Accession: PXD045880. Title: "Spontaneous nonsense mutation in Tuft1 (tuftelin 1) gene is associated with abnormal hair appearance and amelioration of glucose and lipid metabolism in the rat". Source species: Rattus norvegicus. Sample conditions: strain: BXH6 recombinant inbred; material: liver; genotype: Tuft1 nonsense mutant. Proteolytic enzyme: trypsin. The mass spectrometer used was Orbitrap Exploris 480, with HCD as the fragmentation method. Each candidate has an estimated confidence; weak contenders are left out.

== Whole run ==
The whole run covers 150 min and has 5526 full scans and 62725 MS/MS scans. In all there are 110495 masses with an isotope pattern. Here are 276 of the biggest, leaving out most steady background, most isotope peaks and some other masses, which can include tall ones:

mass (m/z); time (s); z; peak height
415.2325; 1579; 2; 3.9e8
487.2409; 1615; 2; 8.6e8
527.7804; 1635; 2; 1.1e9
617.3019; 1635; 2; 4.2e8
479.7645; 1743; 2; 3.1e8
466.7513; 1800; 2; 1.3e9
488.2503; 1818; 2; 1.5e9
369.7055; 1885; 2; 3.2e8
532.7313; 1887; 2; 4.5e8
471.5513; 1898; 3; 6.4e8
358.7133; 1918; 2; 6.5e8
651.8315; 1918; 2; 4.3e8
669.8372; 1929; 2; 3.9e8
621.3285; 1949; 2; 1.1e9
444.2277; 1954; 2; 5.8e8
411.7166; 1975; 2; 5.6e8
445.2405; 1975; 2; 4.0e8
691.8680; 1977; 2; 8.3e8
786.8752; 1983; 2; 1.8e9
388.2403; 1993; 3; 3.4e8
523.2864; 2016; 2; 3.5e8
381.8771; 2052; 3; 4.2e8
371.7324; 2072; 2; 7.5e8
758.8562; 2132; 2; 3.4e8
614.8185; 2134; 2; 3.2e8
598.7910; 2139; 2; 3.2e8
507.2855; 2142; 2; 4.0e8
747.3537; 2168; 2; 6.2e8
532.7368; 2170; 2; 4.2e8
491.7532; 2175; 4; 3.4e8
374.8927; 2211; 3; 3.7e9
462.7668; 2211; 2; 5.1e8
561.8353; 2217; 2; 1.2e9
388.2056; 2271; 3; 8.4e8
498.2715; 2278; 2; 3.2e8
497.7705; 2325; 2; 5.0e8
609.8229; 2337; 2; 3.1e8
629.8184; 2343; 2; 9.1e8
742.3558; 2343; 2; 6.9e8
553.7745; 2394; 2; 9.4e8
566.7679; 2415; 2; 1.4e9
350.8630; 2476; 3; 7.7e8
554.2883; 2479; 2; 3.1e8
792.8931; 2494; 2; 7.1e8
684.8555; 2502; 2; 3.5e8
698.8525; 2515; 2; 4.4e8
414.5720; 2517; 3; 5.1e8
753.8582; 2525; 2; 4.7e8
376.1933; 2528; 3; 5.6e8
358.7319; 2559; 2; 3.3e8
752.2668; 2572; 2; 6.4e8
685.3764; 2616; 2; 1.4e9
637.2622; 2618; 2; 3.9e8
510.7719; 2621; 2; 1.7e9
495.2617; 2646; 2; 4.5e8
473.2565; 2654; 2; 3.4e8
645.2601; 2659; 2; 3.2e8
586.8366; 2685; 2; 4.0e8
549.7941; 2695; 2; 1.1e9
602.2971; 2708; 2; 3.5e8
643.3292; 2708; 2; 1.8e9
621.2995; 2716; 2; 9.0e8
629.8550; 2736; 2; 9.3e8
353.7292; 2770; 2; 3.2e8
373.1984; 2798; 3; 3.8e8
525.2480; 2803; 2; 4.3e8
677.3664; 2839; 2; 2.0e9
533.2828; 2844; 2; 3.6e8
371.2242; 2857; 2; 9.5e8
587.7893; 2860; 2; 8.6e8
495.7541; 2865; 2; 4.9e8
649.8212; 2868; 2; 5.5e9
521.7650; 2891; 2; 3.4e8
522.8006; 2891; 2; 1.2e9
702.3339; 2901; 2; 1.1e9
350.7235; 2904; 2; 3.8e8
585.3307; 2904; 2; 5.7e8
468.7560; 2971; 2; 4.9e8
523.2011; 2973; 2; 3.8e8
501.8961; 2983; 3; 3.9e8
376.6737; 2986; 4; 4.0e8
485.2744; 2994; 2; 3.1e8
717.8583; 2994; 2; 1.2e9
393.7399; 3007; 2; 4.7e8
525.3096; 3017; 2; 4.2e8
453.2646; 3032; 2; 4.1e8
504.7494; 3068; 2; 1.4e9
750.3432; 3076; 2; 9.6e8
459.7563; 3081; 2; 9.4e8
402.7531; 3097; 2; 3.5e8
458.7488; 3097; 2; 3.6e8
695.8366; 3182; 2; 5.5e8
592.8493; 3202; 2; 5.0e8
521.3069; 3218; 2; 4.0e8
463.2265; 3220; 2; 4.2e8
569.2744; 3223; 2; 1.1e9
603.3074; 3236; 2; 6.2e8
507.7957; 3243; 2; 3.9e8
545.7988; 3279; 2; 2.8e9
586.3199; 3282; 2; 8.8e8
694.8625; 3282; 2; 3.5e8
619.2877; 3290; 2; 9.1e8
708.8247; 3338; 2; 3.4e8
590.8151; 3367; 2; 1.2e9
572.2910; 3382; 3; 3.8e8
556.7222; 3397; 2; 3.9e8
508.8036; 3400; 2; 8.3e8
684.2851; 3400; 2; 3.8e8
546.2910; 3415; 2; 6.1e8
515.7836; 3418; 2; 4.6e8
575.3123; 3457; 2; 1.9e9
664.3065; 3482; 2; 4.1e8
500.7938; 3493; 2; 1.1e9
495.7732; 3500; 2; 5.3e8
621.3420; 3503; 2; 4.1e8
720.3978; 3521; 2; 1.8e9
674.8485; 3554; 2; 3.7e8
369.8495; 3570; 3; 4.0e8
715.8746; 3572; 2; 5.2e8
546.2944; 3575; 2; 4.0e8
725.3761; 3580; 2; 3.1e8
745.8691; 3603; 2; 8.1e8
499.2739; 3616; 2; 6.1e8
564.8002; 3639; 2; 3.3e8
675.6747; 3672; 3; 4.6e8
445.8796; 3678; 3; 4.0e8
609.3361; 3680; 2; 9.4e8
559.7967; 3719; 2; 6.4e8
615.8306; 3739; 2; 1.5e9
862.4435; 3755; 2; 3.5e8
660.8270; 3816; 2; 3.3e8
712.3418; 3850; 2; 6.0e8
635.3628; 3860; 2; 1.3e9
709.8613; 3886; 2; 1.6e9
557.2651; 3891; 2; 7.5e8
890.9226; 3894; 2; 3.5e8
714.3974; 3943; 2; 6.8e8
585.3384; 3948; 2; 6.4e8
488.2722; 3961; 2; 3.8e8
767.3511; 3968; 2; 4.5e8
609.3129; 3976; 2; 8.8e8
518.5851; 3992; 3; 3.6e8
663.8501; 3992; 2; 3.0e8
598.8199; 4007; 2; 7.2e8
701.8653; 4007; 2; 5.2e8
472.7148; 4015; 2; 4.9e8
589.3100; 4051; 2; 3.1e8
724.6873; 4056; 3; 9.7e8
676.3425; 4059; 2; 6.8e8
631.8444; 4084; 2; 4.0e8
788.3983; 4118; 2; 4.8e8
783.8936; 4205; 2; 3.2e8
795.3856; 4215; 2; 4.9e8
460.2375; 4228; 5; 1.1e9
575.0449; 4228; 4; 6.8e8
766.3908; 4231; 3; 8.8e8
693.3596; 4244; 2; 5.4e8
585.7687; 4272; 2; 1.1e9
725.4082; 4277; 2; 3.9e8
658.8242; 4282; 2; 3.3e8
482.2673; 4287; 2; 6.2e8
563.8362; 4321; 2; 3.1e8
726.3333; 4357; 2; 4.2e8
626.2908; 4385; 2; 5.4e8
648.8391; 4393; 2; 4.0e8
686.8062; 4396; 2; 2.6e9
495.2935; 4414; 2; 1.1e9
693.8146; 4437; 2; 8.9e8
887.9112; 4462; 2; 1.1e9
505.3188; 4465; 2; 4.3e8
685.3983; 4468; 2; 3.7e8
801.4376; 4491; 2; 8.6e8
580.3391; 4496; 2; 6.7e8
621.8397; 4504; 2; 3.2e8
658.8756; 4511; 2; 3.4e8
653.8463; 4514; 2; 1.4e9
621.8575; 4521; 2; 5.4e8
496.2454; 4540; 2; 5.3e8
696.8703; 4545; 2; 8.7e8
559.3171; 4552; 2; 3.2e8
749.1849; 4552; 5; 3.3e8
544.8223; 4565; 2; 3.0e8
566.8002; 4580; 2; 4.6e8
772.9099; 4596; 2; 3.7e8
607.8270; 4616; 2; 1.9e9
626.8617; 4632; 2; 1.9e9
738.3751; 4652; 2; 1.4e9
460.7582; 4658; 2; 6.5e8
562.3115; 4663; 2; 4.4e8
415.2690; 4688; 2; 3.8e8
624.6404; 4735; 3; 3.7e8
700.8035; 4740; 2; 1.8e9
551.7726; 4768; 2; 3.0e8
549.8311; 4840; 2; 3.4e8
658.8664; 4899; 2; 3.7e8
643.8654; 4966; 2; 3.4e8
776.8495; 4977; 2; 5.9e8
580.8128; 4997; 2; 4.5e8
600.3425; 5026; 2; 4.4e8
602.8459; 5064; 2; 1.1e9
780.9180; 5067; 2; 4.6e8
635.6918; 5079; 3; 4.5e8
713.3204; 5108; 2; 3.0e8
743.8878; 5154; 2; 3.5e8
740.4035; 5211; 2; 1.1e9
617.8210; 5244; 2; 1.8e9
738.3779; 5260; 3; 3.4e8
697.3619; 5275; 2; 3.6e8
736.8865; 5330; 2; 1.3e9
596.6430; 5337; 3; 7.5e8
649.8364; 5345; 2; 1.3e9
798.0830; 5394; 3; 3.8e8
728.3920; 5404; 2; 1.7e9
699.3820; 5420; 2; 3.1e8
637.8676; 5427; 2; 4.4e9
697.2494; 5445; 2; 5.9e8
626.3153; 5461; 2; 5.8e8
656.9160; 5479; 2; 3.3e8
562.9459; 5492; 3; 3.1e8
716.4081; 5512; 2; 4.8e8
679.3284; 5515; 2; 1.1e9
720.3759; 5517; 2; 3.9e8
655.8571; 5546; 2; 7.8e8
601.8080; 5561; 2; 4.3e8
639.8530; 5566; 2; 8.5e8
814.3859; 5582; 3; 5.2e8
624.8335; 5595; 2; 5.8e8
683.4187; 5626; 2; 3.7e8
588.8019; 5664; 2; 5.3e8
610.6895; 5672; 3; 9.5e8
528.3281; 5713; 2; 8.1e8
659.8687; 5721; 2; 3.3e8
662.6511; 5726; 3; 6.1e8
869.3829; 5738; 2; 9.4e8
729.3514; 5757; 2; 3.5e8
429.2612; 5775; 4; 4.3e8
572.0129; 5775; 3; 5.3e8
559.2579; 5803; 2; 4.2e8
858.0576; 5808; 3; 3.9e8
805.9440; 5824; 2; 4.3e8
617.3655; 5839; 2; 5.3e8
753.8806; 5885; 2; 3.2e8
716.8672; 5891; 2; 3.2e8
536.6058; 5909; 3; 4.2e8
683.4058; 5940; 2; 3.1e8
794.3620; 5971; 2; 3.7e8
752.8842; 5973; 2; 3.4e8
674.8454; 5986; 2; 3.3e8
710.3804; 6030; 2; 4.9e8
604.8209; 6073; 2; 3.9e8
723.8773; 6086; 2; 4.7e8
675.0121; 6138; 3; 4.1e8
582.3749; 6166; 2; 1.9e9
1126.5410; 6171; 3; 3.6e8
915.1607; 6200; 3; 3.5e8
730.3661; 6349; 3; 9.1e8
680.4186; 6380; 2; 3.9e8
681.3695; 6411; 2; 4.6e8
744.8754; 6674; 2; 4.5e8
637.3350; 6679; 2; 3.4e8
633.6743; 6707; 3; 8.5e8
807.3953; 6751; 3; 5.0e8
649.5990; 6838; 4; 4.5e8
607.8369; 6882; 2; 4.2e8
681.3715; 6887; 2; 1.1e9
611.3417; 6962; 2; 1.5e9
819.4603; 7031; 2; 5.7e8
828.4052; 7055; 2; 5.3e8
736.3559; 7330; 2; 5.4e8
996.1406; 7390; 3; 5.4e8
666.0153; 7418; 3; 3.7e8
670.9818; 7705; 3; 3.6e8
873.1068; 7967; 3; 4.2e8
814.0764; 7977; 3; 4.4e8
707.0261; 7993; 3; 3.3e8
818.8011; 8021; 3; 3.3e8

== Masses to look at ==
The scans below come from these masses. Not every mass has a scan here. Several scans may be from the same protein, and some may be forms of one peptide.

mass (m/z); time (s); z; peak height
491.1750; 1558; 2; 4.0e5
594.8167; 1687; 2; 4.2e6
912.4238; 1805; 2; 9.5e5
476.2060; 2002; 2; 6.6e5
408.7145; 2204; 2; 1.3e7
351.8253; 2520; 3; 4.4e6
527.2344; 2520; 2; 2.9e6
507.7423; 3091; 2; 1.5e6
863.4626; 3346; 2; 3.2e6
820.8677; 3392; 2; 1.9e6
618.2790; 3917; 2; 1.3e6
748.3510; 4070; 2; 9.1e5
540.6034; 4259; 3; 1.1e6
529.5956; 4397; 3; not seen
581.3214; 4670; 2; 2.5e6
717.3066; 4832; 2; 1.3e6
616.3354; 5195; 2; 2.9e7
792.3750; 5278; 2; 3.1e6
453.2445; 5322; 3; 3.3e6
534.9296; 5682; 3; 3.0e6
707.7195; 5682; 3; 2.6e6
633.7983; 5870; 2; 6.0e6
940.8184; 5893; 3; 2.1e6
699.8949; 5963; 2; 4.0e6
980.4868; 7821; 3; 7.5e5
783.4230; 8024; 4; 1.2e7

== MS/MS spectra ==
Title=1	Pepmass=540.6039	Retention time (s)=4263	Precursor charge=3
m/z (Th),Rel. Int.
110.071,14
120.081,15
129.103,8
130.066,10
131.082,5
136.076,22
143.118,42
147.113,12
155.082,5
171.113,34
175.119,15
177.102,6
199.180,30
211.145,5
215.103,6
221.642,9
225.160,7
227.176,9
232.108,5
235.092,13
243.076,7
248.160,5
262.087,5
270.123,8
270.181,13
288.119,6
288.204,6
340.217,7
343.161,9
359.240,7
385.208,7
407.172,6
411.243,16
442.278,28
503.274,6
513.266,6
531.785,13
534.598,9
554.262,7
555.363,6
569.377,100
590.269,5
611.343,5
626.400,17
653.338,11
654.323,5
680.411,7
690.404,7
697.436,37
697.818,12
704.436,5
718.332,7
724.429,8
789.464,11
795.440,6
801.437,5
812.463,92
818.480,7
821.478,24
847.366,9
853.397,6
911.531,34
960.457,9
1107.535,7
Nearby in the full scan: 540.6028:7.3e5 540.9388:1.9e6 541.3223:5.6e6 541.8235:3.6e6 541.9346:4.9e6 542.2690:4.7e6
Peak identities:
175.119,y1 +R
442.278,y4 +PLG
221.642,y4 2+
555.363,y5 +L
626.400,y6 +A
789.464,y7 +Y
653.338,y11 2+
407.172,b6-H2O 2+
534.598,precursor-H2O 3+
110.071,Imm-H
136.076,Imm-Y
ID: QWYESHYALPLGR - very strong
From: Small ribosomal subunit protein eS8 (Rps8, P62243)
Apparently also in the isolation window: GLVDQPLALR [z=2] - b2 171.113, b3 270.181, y2 288.204, y3 359.240, b4 385.208, b5 513.266, y5 569.377, y6 697.436, y7 812.463, y8 911.531

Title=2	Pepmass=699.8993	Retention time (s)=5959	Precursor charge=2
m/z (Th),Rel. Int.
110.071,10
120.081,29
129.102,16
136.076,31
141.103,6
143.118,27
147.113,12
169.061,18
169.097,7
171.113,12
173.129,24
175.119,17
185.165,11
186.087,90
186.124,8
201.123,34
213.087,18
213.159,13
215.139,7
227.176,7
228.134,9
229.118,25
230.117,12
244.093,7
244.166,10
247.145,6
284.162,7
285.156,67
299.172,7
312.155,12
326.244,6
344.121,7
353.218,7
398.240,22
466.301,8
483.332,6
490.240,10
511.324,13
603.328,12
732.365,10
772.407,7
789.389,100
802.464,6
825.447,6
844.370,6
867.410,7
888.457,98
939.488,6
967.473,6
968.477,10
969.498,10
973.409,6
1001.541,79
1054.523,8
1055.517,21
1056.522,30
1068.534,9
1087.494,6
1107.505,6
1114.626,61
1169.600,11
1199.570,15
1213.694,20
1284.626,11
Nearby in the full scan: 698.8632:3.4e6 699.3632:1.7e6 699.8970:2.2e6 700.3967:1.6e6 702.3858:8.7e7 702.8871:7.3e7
Peak identities:
175.119,y1 +R
490.240,y3 +WE
603.328,y4 +L
732.365,y5 +E
789.389,y6 +G
888.457,y7 +V
1001.541,y8 +L
1114.626,y9 +L
1213.694,y10 +V
186.087,b2 +GQ
285.156,b3 +V
398.240,b4 +L
511.324,b5 +L
169.061,b2-NH3
483.332,a5
185.165,int. VL-CO
213.159,int. VL
227.176,int. LL
228.134,int. QV
326.244,int. VLL
ID: GQVLLVGELWER - strong
From: Similar to human chromosome 2 open reading frame 72 (C9h2orf72, D4A6R4)
Apparently also in the isolation window: TVMENFVAFVDK [z=2] - y1 147.113, b2 201.123, y7 825.447, y8 939.488, y9 1068.534, y10 1199.570

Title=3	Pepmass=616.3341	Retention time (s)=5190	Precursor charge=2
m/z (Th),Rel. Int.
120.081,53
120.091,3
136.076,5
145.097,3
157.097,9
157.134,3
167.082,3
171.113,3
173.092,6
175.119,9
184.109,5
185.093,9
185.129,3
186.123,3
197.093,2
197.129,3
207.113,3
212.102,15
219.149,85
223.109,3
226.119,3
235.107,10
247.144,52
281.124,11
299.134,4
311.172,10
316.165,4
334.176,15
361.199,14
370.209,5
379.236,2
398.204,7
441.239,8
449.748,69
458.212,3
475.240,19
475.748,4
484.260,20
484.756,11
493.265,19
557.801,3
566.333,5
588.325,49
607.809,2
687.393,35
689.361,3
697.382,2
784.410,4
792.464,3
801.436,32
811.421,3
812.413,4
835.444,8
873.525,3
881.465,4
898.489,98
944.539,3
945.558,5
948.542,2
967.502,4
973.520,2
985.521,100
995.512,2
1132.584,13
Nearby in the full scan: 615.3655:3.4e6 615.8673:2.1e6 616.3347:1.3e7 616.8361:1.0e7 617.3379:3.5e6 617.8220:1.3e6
Peak identities:
175.119,y1 +R
361.199,y2 +W
475.240,y3 +N
588.325,y4 +L
687.393,y5 +V
801.436,y6 +N
898.489,y7 +P
449.748,y7 2+
985.521,y8 +S
493.265,y8 2+
1132.584,y9 +F
247.144,b2 +VF
334.176,b3 +S
458.212,y3-NH3
784.410,y6-NH3
881.465,y7-NH3
441.239,y7-NH3 2+
967.502,y8-H2O
484.260,y8-H2O 2+
484.756,y8-NH3 2+
316.165,b3-H2O
219.149,a2
157.097,int. SP-CO
167.082,int. SP-H2O
184.109,int. PN-CO
185.093,int. SP
207.113,int. FS-CO
212.102,int. PN
235.107,int. FS
281.124,int. SPN-H2O
299.134,int. SPN
311.172,int. PNV
398.204,int. SPNV
120.081,Imm-F
ID: VFSPNVLNWR - very strong
From: C-reactive protein (Crp, P48199)

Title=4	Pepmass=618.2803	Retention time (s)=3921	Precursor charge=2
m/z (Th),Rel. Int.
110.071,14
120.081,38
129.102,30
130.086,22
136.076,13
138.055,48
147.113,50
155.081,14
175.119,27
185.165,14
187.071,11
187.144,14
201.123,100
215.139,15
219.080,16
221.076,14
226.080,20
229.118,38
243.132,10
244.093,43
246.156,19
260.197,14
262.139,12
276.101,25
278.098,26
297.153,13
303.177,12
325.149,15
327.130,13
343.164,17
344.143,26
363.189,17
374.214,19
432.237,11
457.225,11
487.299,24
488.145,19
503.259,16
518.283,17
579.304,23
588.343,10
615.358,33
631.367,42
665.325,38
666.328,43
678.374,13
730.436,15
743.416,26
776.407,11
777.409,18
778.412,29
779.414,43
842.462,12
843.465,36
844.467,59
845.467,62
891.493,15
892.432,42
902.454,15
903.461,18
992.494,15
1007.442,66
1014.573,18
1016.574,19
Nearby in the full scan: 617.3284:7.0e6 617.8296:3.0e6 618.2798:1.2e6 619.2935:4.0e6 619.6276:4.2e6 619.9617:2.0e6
Peak identities:
175.119,y1 +R
246.156,y2 +A
374.214,y3 +Q
487.299,y4 +L
615.358,y5 +Q
743.416,y6 +Q
1007.442,y8 +DC(mmts)
229.118,b2 +DL
344.143,b3 +D
201.123,a2
ID: DLDC(mmts)QQLQAR - very strong
From: Early endosome antigen 1 (Eea1, A0A8I6AIN6)

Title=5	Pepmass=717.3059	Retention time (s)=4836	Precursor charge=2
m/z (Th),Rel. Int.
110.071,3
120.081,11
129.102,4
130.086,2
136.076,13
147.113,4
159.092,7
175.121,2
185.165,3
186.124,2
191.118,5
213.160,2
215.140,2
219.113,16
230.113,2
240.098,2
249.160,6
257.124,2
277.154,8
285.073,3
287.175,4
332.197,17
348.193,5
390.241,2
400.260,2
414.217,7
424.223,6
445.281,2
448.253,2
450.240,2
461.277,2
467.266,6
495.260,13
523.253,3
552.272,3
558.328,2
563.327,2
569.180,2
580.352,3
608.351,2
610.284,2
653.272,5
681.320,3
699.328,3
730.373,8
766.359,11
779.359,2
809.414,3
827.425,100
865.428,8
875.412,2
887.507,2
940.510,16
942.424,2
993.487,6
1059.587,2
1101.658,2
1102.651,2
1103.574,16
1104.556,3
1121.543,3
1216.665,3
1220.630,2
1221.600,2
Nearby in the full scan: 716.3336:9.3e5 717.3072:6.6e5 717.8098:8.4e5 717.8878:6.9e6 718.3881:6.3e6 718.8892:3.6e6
Peak identities:
175.121,y1 +R
653.272,y5
766.359,y6 +L
865.428,y7 +V
993.487,y8 +Q
1121.543,y9 +Q
569.180,b4
552.272,y9-H2O 2+
285.073,a2
136.076,Imm-Y
ID: YC(mmts)QQVLC(mmts)ETVR - strong
From: Cytochrome P450 20A1 (Cyp20a1, Q6P7D4)
Apparently also in the isolation window: FAIYLPPQAESAK [z=2] - y1 147.113, b2 219.113, b3 332.197, b4 495.260, y7 730.373, y8 827.425, y9 940.510, y10 1103.574, y11 1216.665

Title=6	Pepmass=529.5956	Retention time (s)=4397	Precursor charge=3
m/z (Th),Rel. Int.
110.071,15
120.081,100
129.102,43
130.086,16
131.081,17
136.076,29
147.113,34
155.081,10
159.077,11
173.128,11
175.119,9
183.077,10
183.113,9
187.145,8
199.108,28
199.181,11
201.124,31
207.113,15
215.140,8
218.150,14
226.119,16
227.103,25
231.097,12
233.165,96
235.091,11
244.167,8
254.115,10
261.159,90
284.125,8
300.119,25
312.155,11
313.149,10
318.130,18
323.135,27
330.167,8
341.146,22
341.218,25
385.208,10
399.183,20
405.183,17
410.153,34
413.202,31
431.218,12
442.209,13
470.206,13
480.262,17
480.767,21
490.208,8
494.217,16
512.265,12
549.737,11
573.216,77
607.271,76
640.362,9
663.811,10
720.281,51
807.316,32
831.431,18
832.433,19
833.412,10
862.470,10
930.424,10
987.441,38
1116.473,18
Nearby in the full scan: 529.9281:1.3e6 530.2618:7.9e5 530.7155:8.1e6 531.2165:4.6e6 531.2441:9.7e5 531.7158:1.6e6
Peak identities:
147.113,y1 +K
218.150,y2 +A
930.424,y8
987.441,y9 +G
494.217,y9 2+
1116.473,y10 +E
607.271,y11 2+ +P
405.183,y11 3+
663.811,y12 2+ +L
261.159,b2 +LF
129.102,y1-H2O
130.086,y1-NH3
201.124,y2-NH3
549.737,y10-H2O 2+
233.165,a2
284.125,int. PEG
110.071,Imm-H
120.081,Imm-F
ID: LFLPEGPC(mmts)EHTVAK - very strong
From: SKI2 subunit of superkiller complex (Skic2, A0ABK0KVJ4)

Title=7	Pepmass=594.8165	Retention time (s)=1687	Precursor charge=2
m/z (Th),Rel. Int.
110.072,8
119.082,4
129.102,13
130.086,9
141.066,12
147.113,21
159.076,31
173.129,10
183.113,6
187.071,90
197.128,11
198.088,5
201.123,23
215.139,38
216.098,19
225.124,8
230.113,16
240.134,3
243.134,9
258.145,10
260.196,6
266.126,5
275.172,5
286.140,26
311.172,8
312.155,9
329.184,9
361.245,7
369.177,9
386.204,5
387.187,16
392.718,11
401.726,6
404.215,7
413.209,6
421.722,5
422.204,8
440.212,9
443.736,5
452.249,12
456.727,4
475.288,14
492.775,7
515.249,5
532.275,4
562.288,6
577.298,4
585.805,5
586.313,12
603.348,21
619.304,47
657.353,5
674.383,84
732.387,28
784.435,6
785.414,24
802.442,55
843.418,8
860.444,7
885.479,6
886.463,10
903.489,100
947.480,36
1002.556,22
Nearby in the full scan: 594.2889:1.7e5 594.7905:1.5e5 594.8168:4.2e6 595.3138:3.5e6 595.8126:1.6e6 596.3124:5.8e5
Peak identities:
147.113,y1 +K
260.196,y2 +L
361.245,y3 +T
475.288,y4 +N
603.348,y5 +Q
674.383,y6 +A
802.442,y7 +Q
401.726,y7 2+
903.489,y8 +T
452.249,y8 2+
1002.556,y9 +V
187.071,b2 +GE
286.140,b3 +V
387.187,b4 +T
515.249,b5 +Q
129.102,y1-H2O
130.086,y1-NH3
657.353,y6-NH3
329.184,y6-NH3 2+
784.435,y7-H2O
785.414,y7-NH3
392.718,y7-H2O 2+
885.479,y8-H2O
886.463,y8-NH3
443.736,y8-NH3 2+
492.775,y9-H2O 2+
369.177,b4-H2O
159.076,a2
258.145,a3
585.805,precursor-H2O 2+
173.129,int. VT-CO
183.113,int. VT-H2O
197.128,int. TL-H2O
198.088,int. NT-H2O
201.123,int. VT
215.139,int. TL
216.098,int. NT
230.113,int. TQ
ID: GEVTQAQNTLK - very strong
From: Early endosome antigen 1 (Eea1, A0A8I6AIN6)

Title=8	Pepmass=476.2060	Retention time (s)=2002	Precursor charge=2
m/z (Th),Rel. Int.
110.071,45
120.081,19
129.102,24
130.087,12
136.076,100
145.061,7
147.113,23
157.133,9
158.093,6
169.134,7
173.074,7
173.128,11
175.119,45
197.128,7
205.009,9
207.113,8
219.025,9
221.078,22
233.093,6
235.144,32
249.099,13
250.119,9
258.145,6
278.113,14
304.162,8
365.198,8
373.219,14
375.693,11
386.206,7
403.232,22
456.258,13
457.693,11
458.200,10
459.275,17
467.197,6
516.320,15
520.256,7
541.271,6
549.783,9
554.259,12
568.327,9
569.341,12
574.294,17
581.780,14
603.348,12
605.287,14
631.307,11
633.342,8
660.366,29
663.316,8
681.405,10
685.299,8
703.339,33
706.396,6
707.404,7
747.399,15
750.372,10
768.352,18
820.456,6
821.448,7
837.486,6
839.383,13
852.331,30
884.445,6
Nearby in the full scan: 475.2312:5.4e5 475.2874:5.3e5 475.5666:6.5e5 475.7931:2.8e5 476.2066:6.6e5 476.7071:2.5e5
Peak identities:
175.119,y1 +R
459.275,y4 +GIN
574.294,y5 +D
703.339,y6 +E
852.331,y7 +C(mmts)
158.093,y1-NH3
221.078,a2
467.197,precursor-H2O 2+
ID: VC(mmts)EDGINR - very strong
From: Alpha- and gamma-adaptin-binding protein p34 (Aagab, Q9R0Z7)

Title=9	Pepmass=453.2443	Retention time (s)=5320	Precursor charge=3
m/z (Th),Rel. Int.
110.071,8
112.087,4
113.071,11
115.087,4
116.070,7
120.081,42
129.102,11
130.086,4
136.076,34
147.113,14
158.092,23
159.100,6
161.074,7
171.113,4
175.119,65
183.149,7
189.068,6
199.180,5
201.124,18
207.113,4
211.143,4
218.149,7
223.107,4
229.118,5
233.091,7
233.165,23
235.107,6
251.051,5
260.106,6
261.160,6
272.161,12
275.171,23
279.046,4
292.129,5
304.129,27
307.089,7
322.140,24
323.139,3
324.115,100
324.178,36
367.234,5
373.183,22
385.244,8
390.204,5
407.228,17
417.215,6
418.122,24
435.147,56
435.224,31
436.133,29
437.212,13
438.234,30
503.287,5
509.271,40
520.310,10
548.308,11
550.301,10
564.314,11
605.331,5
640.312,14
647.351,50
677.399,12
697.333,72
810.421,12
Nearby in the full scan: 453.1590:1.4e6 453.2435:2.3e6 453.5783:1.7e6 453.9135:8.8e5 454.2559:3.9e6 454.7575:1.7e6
Peak identities:
147.113,y1 +K
218.149,y2 +A
275.171,y3 +G
438.234,y4 +Y
509.271,y5 +A
640.312,y6 +M
697.333,y7 +G
810.421,y8 +L
322.140,b3 +YSA
435.224,b4 +L
548.308,b5 +I
129.102,y1-H2O
130.086,y1-NH3
201.124,y2-NH3
233.091,b2-H2O
304.129,b3-H2O
417.215,b4-H2O
223.107,a2
407.228,a4
520.310,a5
260.106,int. GMA
272.161,int. SAL
292.129,int. AYG
385.244,int. SALI
136.076,Imm-Y
ID: YSALILGMAYGAK - very strong
From: ATP synthase F(0) complex subunit e, mitochondrial (Atp5me, P29419)

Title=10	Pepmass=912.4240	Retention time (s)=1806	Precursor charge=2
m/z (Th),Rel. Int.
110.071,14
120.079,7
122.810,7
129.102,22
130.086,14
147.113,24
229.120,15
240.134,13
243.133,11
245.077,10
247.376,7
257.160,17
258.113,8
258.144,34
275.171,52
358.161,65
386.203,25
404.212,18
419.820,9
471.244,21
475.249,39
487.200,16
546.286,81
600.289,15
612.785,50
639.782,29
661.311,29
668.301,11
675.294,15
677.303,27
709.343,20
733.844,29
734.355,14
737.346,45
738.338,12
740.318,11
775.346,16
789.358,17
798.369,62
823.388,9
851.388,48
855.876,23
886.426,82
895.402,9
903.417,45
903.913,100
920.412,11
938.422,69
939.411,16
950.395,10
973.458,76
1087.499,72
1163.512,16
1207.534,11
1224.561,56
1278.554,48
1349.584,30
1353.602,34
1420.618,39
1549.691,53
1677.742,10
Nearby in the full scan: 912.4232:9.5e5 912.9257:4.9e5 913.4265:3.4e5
Peak identities:
147.113,y1 +K
275.171,y2 +Q
404.212,y3 +E
475.249,y4 +A
546.286,y5 +A
661.311,y6 +D
886.426,y8 +PQ
973.458,y9 +S
1087.499,y10 +N
1224.561,y11 +H
612.785,y11 2+
1353.602,y12 +E
677.303,y12 2+
733.844,y13 2+ +I
798.369,y14 2+ +E
855.876,y15 2+ +D
229.120,b2 +ID
358.161,b3 +E
471.244,b4 +I
600.289,b5 +E
737.346,b6 +H
851.388,b7 +N
938.422,b8 +S
1278.554,b11 +PQD
639.782,b11 2+
1349.584,b12 +A
675.294,b12 2+
1420.618,b13 +A
1549.691,b14 +E
775.346,b14 2+
1677.742,b15 +Q
129.102,y1-H2O
130.086,y1-NH3
257.160,y2-H2O
258.144,y2-NH3
386.203,y3-H2O
1207.534,y11-NH3
668.301,y12-H2O 2+
789.358,y14-H2O 2+
920.412,b8-H2O
823.388,a7
903.417,precursor-H2O 2+
903.913,precursor-NH3 2+
243.133,int. EI
245.077,int. DE
487.200,int. DEIE
110.071,Imm-H
ID: IDEIEHNSPQDAAEQK - very strong
From: Tumor necrosis factor receptor superfamily member 6 (Fas, Q63199)

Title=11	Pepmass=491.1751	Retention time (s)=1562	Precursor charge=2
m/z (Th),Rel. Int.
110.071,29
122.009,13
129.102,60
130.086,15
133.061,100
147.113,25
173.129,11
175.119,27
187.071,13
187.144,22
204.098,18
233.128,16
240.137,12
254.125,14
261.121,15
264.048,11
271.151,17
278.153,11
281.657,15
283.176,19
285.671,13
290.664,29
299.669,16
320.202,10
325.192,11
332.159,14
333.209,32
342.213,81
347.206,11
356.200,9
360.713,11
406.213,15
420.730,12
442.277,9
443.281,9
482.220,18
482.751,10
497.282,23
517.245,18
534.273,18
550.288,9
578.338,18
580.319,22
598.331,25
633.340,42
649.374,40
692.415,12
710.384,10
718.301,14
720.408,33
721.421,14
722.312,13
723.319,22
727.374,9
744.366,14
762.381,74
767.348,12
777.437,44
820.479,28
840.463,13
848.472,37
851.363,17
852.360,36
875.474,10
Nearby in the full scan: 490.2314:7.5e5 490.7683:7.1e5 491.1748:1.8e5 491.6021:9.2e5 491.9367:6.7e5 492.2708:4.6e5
Peak identities:
147.113,y1 +K
718.301,y6
264.048,b2 +C(mmts)N
129.102,y1-H2O
130.086,y1-NH3
122.009,a1
110.071,Imm-H
ID: C(mmts)NAVDHC(mmts)K - moderate
From: Prosaposin (Psap, P10960), if the peptide is right

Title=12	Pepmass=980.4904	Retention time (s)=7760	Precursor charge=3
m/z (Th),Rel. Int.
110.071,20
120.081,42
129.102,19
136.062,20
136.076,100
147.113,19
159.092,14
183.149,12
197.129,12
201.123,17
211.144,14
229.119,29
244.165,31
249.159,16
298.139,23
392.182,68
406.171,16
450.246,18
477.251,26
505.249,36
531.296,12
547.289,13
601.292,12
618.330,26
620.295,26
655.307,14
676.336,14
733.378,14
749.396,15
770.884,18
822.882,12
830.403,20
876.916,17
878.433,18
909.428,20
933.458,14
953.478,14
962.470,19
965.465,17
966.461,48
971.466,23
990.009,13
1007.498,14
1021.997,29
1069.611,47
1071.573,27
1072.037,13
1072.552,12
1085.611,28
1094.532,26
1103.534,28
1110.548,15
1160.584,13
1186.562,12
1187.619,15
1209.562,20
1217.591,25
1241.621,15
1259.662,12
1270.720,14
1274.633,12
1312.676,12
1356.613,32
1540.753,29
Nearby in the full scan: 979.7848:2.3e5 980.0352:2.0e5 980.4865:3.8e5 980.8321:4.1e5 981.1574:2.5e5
Peak identities:
450.246,y3 +FQR
749.396,y6 +AEV
878.433,y7 +E
1007.498,y8 +E
1094.532,y9 +S
1356.613,y11 +FD
876.916,y15 2+
1187.619,b12
197.129,b2-H2O
120.081,Imm-F
ID: LTALQAVTNFGAPAEVFDSEEAEVFQR - strong
From: Bromodomain containing 7 (Brd7, A0A0G2JTM7)
Apparently also in the isolation window: LDYIDLYIIEM(ox)PMAFKPGEEFYPK [z=3] - y1 147.113, b2 229.119, y2 244.165, b3 392.182, b5 620.295, b6 733.378, y8 966.461, y10 1241.621, y13 1540.753

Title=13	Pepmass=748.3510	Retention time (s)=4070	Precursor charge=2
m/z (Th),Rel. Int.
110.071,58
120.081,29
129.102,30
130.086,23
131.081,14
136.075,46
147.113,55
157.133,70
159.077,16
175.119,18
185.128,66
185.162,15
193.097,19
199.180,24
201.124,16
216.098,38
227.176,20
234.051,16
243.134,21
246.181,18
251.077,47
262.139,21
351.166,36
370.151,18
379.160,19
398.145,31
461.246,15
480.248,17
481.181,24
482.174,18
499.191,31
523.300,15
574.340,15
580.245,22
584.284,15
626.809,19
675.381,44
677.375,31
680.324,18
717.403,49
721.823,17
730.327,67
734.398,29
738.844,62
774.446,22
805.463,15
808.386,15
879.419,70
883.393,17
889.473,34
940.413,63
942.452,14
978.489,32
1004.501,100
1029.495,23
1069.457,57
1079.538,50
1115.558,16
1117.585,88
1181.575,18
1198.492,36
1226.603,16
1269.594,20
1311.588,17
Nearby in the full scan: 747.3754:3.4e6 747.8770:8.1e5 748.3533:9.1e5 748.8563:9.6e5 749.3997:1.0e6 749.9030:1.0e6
Peak identities:
175.119,y1 +R
523.300,y5
677.375,y7 +PG
734.398,y8 +G
883.393,y9 +C(mmts)
940.413,y10 +G
1069.457,y11 +E
1198.492,y12 +E
1311.588,y13 +L
185.128,b2 +LA
157.133,a2
ID: LALEEGC(mmts)GPGPGPPR - strong
From: E3 ubiquitin-protein ligase TRIM47 (Trim47, A6HKU0)

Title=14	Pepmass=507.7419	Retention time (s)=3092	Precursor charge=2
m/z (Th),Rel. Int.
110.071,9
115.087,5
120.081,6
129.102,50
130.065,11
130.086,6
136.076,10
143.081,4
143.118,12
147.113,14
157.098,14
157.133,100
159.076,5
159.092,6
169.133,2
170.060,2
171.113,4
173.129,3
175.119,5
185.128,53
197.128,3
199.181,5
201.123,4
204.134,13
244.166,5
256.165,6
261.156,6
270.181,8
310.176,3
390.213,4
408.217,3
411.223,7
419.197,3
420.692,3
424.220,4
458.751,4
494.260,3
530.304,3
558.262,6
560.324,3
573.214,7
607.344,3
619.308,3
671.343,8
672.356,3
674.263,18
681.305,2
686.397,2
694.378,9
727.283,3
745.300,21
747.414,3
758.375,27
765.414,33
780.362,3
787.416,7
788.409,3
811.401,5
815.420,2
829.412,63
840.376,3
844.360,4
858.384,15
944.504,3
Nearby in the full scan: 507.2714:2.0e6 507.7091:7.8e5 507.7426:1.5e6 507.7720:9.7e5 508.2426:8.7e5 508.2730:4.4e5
Peak identities:
147.113,y1 +K
261.156,y2 +N
424.220,y3 +Y
573.214,y4 +C(mmts)
674.263,y5 +T
745.300,y6 +A
858.384,y7 +L
157.098,b2 +GV
270.181,b3 +L
130.086,y1-NH3
727.283,y6-H2O
840.376,y7-H2O
420.692,y7-H2O 2+
129.102,a2
136.076,Imm-Y
ID: GVLATC(mmts)YNK - very strong
From: EARP and GARP complex-interacting protein 1 (Eipr1, Q5PPK9)

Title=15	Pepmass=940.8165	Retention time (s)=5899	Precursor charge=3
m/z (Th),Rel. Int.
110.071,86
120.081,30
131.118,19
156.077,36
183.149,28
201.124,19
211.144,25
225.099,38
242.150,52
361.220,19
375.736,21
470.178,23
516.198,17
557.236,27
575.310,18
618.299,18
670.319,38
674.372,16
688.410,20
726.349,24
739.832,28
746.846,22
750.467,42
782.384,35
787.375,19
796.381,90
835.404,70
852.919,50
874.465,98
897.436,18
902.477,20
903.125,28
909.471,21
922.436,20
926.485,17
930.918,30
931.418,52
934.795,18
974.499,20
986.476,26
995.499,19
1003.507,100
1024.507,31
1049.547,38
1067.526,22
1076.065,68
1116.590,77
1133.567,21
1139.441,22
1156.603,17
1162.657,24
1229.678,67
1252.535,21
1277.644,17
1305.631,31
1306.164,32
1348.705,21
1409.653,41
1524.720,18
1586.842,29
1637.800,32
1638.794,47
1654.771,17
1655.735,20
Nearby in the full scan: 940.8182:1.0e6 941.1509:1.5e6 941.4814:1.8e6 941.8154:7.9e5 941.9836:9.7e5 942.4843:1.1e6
Peak identities:
361.220,y3 +VSR
575.310,y5 +VD
874.465,y8 +GEL
1003.507,y9 +E
1116.590,y10 +L
1229.678,y11 +L
1586.842,y16
926.485,y18 2+ +HQ
1076.065,y21 2+ +PTT
1133.567,y22 2+ +D
1305.631,y25 2+ +GTW
211.144,b2 +LP
670.319,b6
746.846,b15 2+
796.381,b16 2+ +V
852.919,b17 2+ +L
909.471,b18 2+ +L
986.476,y9-NH3
787.375,b16-H2O 2+
183.149,a2
557.236,int. PGTWD
110.071,Imm-H
ID: LPGTWDPTTHQGGSGVLLEGELVDVSR - very strong
From: Arpin (Arpin, A6JC74)

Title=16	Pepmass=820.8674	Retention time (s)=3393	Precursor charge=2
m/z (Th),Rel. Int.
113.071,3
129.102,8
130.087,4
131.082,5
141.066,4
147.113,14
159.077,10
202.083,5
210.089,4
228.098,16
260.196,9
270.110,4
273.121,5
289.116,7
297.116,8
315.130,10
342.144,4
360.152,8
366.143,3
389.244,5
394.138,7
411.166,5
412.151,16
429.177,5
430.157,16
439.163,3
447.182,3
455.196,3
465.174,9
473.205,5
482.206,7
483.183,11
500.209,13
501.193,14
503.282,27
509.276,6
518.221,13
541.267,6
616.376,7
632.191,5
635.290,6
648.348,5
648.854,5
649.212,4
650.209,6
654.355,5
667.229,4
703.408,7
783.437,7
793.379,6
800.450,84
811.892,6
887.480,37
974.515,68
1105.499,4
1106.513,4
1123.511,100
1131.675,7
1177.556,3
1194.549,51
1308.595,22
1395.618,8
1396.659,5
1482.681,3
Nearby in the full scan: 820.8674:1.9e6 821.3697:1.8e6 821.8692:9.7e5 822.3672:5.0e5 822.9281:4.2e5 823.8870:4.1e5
Peak identities:
147.113,y1 +K
260.196,y2 +L
389.244,y3 +E
503.282,y4 +N
616.376,y5 +I
703.408,y6 +S
800.450,y7 +P
887.480,y8 +S
974.515,y9 +S
1123.511,y10 +C(mmts)
1194.549,y11 +A
1308.595,y12 +N
1395.618,y13 +S
1482.681,y14 +S
159.077,b2 +GT
447.182,b5 +SSN
518.221,b6 +A
667.229,b7 +C(mmts)
129.102,y1-H2O
130.087,y1-NH3
783.437,y7-NH3
1105.499,y10-H2O
141.066,b2-H2O
228.098,b3-H2O
315.130,b4-H2O
429.177,b5-H2O
430.157,b5-NH3
500.209,b6-H2O
501.193,b6-NH3
649.212,b7-H2O
131.082,a2
202.083,int. SN
273.121,int. SNA
289.116,int. SSN
360.152,int. SSNA
ID: GTSSNAC(mmts)SSPSINELK - very strong
From: ADP-ribosyl cyclase/cyclic ADP-ribose hydrolase 1 (Cd38, Q64244)

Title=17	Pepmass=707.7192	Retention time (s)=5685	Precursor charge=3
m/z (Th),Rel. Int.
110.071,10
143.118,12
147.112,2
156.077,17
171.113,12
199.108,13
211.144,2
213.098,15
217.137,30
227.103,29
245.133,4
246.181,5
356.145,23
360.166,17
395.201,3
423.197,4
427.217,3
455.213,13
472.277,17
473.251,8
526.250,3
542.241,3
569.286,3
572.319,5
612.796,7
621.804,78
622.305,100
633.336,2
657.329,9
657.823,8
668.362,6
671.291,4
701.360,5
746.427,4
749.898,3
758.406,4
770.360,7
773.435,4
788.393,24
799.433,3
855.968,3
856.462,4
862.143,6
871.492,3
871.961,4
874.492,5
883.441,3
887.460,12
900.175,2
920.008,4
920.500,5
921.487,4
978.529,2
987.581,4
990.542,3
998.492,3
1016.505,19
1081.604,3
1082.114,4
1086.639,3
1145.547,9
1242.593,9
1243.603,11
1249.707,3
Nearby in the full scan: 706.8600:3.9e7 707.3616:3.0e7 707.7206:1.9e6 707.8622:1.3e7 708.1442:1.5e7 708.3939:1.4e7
Peak identities:
147.112,y1 +K
758.406,y7
871.492,y8 +L
199.108,b2 +TP
569.286,b10 2+
171.113,a2
110.071,Imm-H
ID: TPFQVEHVAQLLTGNPELK - strong
From: m7GpppX diphosphatase (Dcps, A0A8J8XPQ6)

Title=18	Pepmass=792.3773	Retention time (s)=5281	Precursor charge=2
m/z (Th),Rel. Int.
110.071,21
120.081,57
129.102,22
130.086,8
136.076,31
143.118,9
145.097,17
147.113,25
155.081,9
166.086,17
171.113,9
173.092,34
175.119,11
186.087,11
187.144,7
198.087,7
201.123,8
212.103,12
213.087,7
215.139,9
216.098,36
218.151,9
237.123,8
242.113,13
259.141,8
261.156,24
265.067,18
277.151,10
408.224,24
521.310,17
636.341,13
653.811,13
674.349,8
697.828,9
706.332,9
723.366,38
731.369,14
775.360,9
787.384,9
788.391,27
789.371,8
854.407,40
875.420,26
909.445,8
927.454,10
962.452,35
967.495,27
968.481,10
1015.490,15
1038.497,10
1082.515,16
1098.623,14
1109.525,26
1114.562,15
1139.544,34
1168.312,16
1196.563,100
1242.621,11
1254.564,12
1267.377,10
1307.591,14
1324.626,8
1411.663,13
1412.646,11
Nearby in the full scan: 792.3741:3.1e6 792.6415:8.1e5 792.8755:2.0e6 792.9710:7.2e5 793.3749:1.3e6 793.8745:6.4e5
Peak identities:
147.113,y1 +K
261.156,y2 +N
408.224,y3 +F
521.310,y4 +L
636.341,y5 +D
723.366,y6 +S
854.407,y7 +M
967.495,y8 +L
1082.515,y9 +D
1139.544,y10 +G
1196.563,y11 +G
1324.626,y12 +Q
1411.663,y13 +S
706.332,y13 2+
173.092,b2 +AT
129.102,y1-H2O
130.086,y1-NH3
1307.591,y12-NH3
653.811,y12-H2O 2+
155.081,b2-H2O
242.113,b3-H2O
145.097,a2
186.087,int. QG
198.087,int. SQ-H2O
216.098,int. SQ
120.081,Imm-F
ID: ATSQGGDLMSDLFNK - very strong
From: WASH complex subunit 1 (Washc1, B2RYF7)

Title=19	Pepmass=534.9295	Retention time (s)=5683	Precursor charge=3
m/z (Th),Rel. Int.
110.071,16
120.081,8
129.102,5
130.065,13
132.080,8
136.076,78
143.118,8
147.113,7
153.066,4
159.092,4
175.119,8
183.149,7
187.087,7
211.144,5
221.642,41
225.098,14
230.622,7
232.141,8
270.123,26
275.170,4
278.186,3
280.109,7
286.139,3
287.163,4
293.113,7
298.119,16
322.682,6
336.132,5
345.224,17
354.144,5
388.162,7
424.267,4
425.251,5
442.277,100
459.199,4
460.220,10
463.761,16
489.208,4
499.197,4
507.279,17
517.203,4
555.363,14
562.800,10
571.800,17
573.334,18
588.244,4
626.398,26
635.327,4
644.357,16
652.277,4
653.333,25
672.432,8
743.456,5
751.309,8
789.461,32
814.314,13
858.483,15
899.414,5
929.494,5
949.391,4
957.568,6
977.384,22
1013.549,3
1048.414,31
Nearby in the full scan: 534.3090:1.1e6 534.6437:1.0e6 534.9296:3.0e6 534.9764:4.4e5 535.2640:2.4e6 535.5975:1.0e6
Relative to scan 1, the neutral mass is about 17.02 Da lighter. The peaks in common include scan 1's y1, y4, y4 2+, y5, y6, y7 and y11 2+.
Peak identities:
175.119,y1 +R
232.141,y2 +G
345.224,y3 +L
442.277,y4 +P
221.642,y4 2+
555.363,y5 +L
278.186,y5 2+
626.398,y6 +A
789.461,y7 +Y
463.761,y8 2+ +H
1013.549,y9 +S
507.279,y9 2+
571.800,y10 2+ +E
653.333,y11 2+ +Y
298.119,b2 +(pyro)-QW
814.314,b6
977.384,b7 +Y
1048.414,b8 +A
424.267,y4-H2O
425.251,y4-NH3
562.800,y10-H2O 2+
280.109,b2-H2O
270.123,a2
183.149,int. LP-CO
211.144,int. LP
225.098,int. SH
293.113,int. YE
336.132,int. ESH-H2O
354.144,int. ESH
388.162,int. SHY
459.199,int. SHYA
517.203,int. YESH
110.071,Imm-H
136.076,Imm-Y
159.092,Imm-W
ID: (pyro)-QWYESHYALPLGR - very strong
From: Small ribosomal subunit protein eS8 (Rps8, P62243)

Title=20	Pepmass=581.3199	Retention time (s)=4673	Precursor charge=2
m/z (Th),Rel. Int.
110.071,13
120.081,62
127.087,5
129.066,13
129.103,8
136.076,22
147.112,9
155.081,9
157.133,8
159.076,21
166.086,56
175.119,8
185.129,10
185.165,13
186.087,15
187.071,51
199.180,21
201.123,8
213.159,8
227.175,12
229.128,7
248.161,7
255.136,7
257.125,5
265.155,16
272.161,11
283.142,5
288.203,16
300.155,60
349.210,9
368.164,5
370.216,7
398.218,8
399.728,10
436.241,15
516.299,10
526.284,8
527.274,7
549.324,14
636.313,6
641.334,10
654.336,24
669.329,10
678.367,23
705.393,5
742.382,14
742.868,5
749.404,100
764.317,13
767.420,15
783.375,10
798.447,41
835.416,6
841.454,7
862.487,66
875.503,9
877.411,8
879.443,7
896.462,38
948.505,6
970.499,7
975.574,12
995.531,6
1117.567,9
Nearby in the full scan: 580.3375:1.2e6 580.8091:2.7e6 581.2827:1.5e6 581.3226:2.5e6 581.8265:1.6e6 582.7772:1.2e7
Peak identities:
147.112,y1 +K
248.161,y2 +T
349.210,y3 +T
436.241,y4 +S
549.324,y5 +L
678.367,y6 +E
749.404,y7 +A
862.487,y8 +L
975.574,y9 +L
187.071,b2 +DA
300.155,b3 +L
129.103,y1-H2O
159.076,a2
272.161,a3
157.133,int. AL-CO
185.129,int. AL
199.180,int. LL-CO
201.123,int. LS
227.175,int. LL
ID: DALLAELSTTK - very strong
From: Early endosome antigen 1 (Eea1, A0A8I6AIN6)

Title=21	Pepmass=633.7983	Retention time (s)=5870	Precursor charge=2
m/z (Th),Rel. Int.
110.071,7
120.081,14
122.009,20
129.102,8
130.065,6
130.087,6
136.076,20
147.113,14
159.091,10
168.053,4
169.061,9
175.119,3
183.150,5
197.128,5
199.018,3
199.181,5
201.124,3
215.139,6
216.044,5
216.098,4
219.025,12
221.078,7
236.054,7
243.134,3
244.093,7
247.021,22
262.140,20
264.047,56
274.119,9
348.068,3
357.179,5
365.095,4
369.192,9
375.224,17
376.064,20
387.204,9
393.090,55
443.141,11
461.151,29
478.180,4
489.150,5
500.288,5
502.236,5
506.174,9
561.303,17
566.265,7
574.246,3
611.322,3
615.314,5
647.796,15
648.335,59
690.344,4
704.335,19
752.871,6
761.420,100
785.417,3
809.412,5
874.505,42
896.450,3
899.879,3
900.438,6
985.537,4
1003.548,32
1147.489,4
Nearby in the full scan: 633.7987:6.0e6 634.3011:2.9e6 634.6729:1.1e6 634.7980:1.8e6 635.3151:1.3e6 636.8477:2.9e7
Peak identities:
147.113,y1 +K
262.140,y2 +D
375.224,y3 +L
561.303,y4 +W
648.335,y5 +S
761.420,y6 +I
874.505,y7 +I
1003.548,y8 +E
264.047,b2 +C(mmts)N
393.090,b3 +E
506.174,b4 +I
129.102,y1-H2O
130.087,y1-NH3
985.537,y8-H2O
247.021,b2-NH3
376.064,b3-NH3
489.150,b4-NH3
122.009,a1
236.054,a2
365.095,a3
478.180,a4
201.124,int. IS
215.139,int. EI-CO
216.098,int. NE-CO
243.134,int. EI
244.093,int. NE
274.119,int. SW
357.179,int. NEI
369.192,int. ISW-H2O
387.204,int. ISW
500.288,int. IISW
159.091,Imm-W
ID: C(mmts)NEIISWLDK - very strong
From: Heat shock cognate 71 kDa protein (Hspa8, P63018)

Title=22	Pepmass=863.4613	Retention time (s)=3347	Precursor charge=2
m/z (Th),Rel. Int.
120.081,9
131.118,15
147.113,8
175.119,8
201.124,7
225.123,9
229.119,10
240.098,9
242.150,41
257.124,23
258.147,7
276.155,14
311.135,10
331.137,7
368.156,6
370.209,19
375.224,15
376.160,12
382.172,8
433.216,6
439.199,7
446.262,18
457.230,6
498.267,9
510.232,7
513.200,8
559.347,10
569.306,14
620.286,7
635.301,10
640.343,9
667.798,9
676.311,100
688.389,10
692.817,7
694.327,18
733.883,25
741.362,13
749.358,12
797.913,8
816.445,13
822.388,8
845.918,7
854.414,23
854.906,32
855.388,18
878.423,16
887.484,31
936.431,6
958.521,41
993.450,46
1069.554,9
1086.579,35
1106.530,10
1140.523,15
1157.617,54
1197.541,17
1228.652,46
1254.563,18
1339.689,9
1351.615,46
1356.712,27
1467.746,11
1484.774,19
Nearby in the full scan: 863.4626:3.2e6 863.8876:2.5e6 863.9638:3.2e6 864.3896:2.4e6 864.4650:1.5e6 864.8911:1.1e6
Peak identities:
147.113,y1 +K
276.155,y2 +E
375.224,y3 +V
446.262,y4 +A
559.347,y5 +L
688.389,y6 +E
816.445,y7 +Q
887.484,y8 +A
958.521,y9 +A
1086.579,y10 +Q
1157.617,y11 +A
1228.652,y12 +A
1356.712,y13 +Q
1484.774,y14 +Q
242.150,b2 +LQ
370.209,b3 +Q
498.267,b4 +Q
569.306,b5 +A
640.343,b6 +A
258.147,y2-H2O
1069.554,y10-NH3
1339.689,y13-NH3
1467.746,y14-NH3
733.883,y14-H2O 2+
797.913,y15-H2O 2+
225.123,b2-NH3
257.124,int. QQ
ID: LQQQAAQAAQELAVEK - very strong
From: Early endosome antigen 1 (Eea1, A0A8I6AIN6)
Apparently also in the isolation window: EVLDYIDHSVENHR [z=2] - y1 175.119, b2 229.119, b4 457.230, y6 741.362, y7 878.423, y8 993.450, y9 1106.530

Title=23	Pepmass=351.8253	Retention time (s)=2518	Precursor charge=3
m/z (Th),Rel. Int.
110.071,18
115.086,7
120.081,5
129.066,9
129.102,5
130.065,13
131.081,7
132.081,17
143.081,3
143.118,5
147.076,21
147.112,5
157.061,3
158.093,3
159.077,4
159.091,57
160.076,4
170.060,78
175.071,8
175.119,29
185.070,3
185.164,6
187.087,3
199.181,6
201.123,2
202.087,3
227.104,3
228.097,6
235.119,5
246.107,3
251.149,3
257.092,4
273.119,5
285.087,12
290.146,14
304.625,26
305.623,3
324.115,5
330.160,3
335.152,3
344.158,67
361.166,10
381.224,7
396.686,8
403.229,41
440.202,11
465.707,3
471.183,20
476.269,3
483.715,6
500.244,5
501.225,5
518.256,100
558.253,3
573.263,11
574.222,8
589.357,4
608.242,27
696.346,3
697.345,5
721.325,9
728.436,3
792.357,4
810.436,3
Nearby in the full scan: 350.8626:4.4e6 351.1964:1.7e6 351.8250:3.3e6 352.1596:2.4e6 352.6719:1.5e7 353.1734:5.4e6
Peak identities:
175.119,y1 +R
324.115,y2 +C(mmts)
471.183,y3 +F
608.242,y4 +H
304.625,y4 2+
721.325,y5 +L
361.166,y5 2+
792.357,y6 +A
396.686,y6 2+
440.202,y7 2+ +S
483.715,y8 2+ +S
175.071,b2 +SS
158.093,y1-NH3
157.061,b2-H2O
147.076,a2
228.097,int. SSA-H2O
246.107,int. SSA
110.071,Imm-H
120.081,Imm-F
ID: SSSALHFC(mmts)R - very strong
From: Metabolism of cobalamin associated B (Mmab, A0ABK0L5G5)

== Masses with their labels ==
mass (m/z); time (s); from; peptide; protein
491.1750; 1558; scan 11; C(mmts)NAVDHC(mmts)K (uncertain); Psap, if the peptide is right
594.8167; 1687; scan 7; GEVTQAQNTLK; Eea1
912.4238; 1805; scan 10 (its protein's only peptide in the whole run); IDEIEHNSPQDAAEQK; Fas (rests on one peptide)
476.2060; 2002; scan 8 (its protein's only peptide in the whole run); VC(mmts)EDGINR; Aagab (rests on one peptide)
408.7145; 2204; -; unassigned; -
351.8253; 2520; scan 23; SSSALHFC(mmts)R; Mmab
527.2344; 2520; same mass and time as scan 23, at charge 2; SSSALHFC(mmts)R; Mmab
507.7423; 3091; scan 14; GVLATC(mmts)YNK; Eipr1
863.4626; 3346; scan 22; LQQQAAQAAQELAVEK; Eea1
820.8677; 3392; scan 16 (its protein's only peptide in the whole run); GTSSNAC(mmts)SSPSINELK; Cd38 (rests on one peptide)
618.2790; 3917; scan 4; DLDC(mmts)QQLQAR; Eea1
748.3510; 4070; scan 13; LALEEGC(mmts)GPGPGPPR; Trim47
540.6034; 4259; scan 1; QWYESHYALPLGR; Rps8
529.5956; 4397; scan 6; LFLPEGPC(mmts)EHTVAK; Skic2
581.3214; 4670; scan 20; DALLAELSTTK; Eea1
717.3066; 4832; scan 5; YC(mmts)QQVLC(mmts)ETVR; Cyp20a1
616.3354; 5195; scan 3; VFSPNVLNWR; Crp
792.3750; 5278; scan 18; ATSQGGDLMSDLFNK; Washc1
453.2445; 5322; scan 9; YSALILGMAYGAK; Atp5me
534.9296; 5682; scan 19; (pyro)-QWYESHYALPLGR; Rps8
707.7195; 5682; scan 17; TPFQVEHVAQLLTGNPELK; Dcps
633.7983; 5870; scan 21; C(mmts)NEIISWLDK; Hspa8
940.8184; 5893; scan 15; LPGTWDPTTHQGGSGVLLEGELVDVSR; Arpin
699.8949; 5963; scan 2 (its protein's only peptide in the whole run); GQVLLVGELWER; C9h2orf72 (rests on one peptide)
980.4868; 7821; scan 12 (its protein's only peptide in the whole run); LTALQAVTNFGAPAEVFDSEEAEVFQR; Brd7 (rests on one peptide)
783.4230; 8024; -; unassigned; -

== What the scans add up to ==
- Scans 4, 7, 20 and 22: 4 peptides of Early endosome antigen 1 (Eea1, A0A8I6AIN6). These scans cover residues 490-499, 996-1006, 1085-1095 and 1143-1158 of its 1558 residues.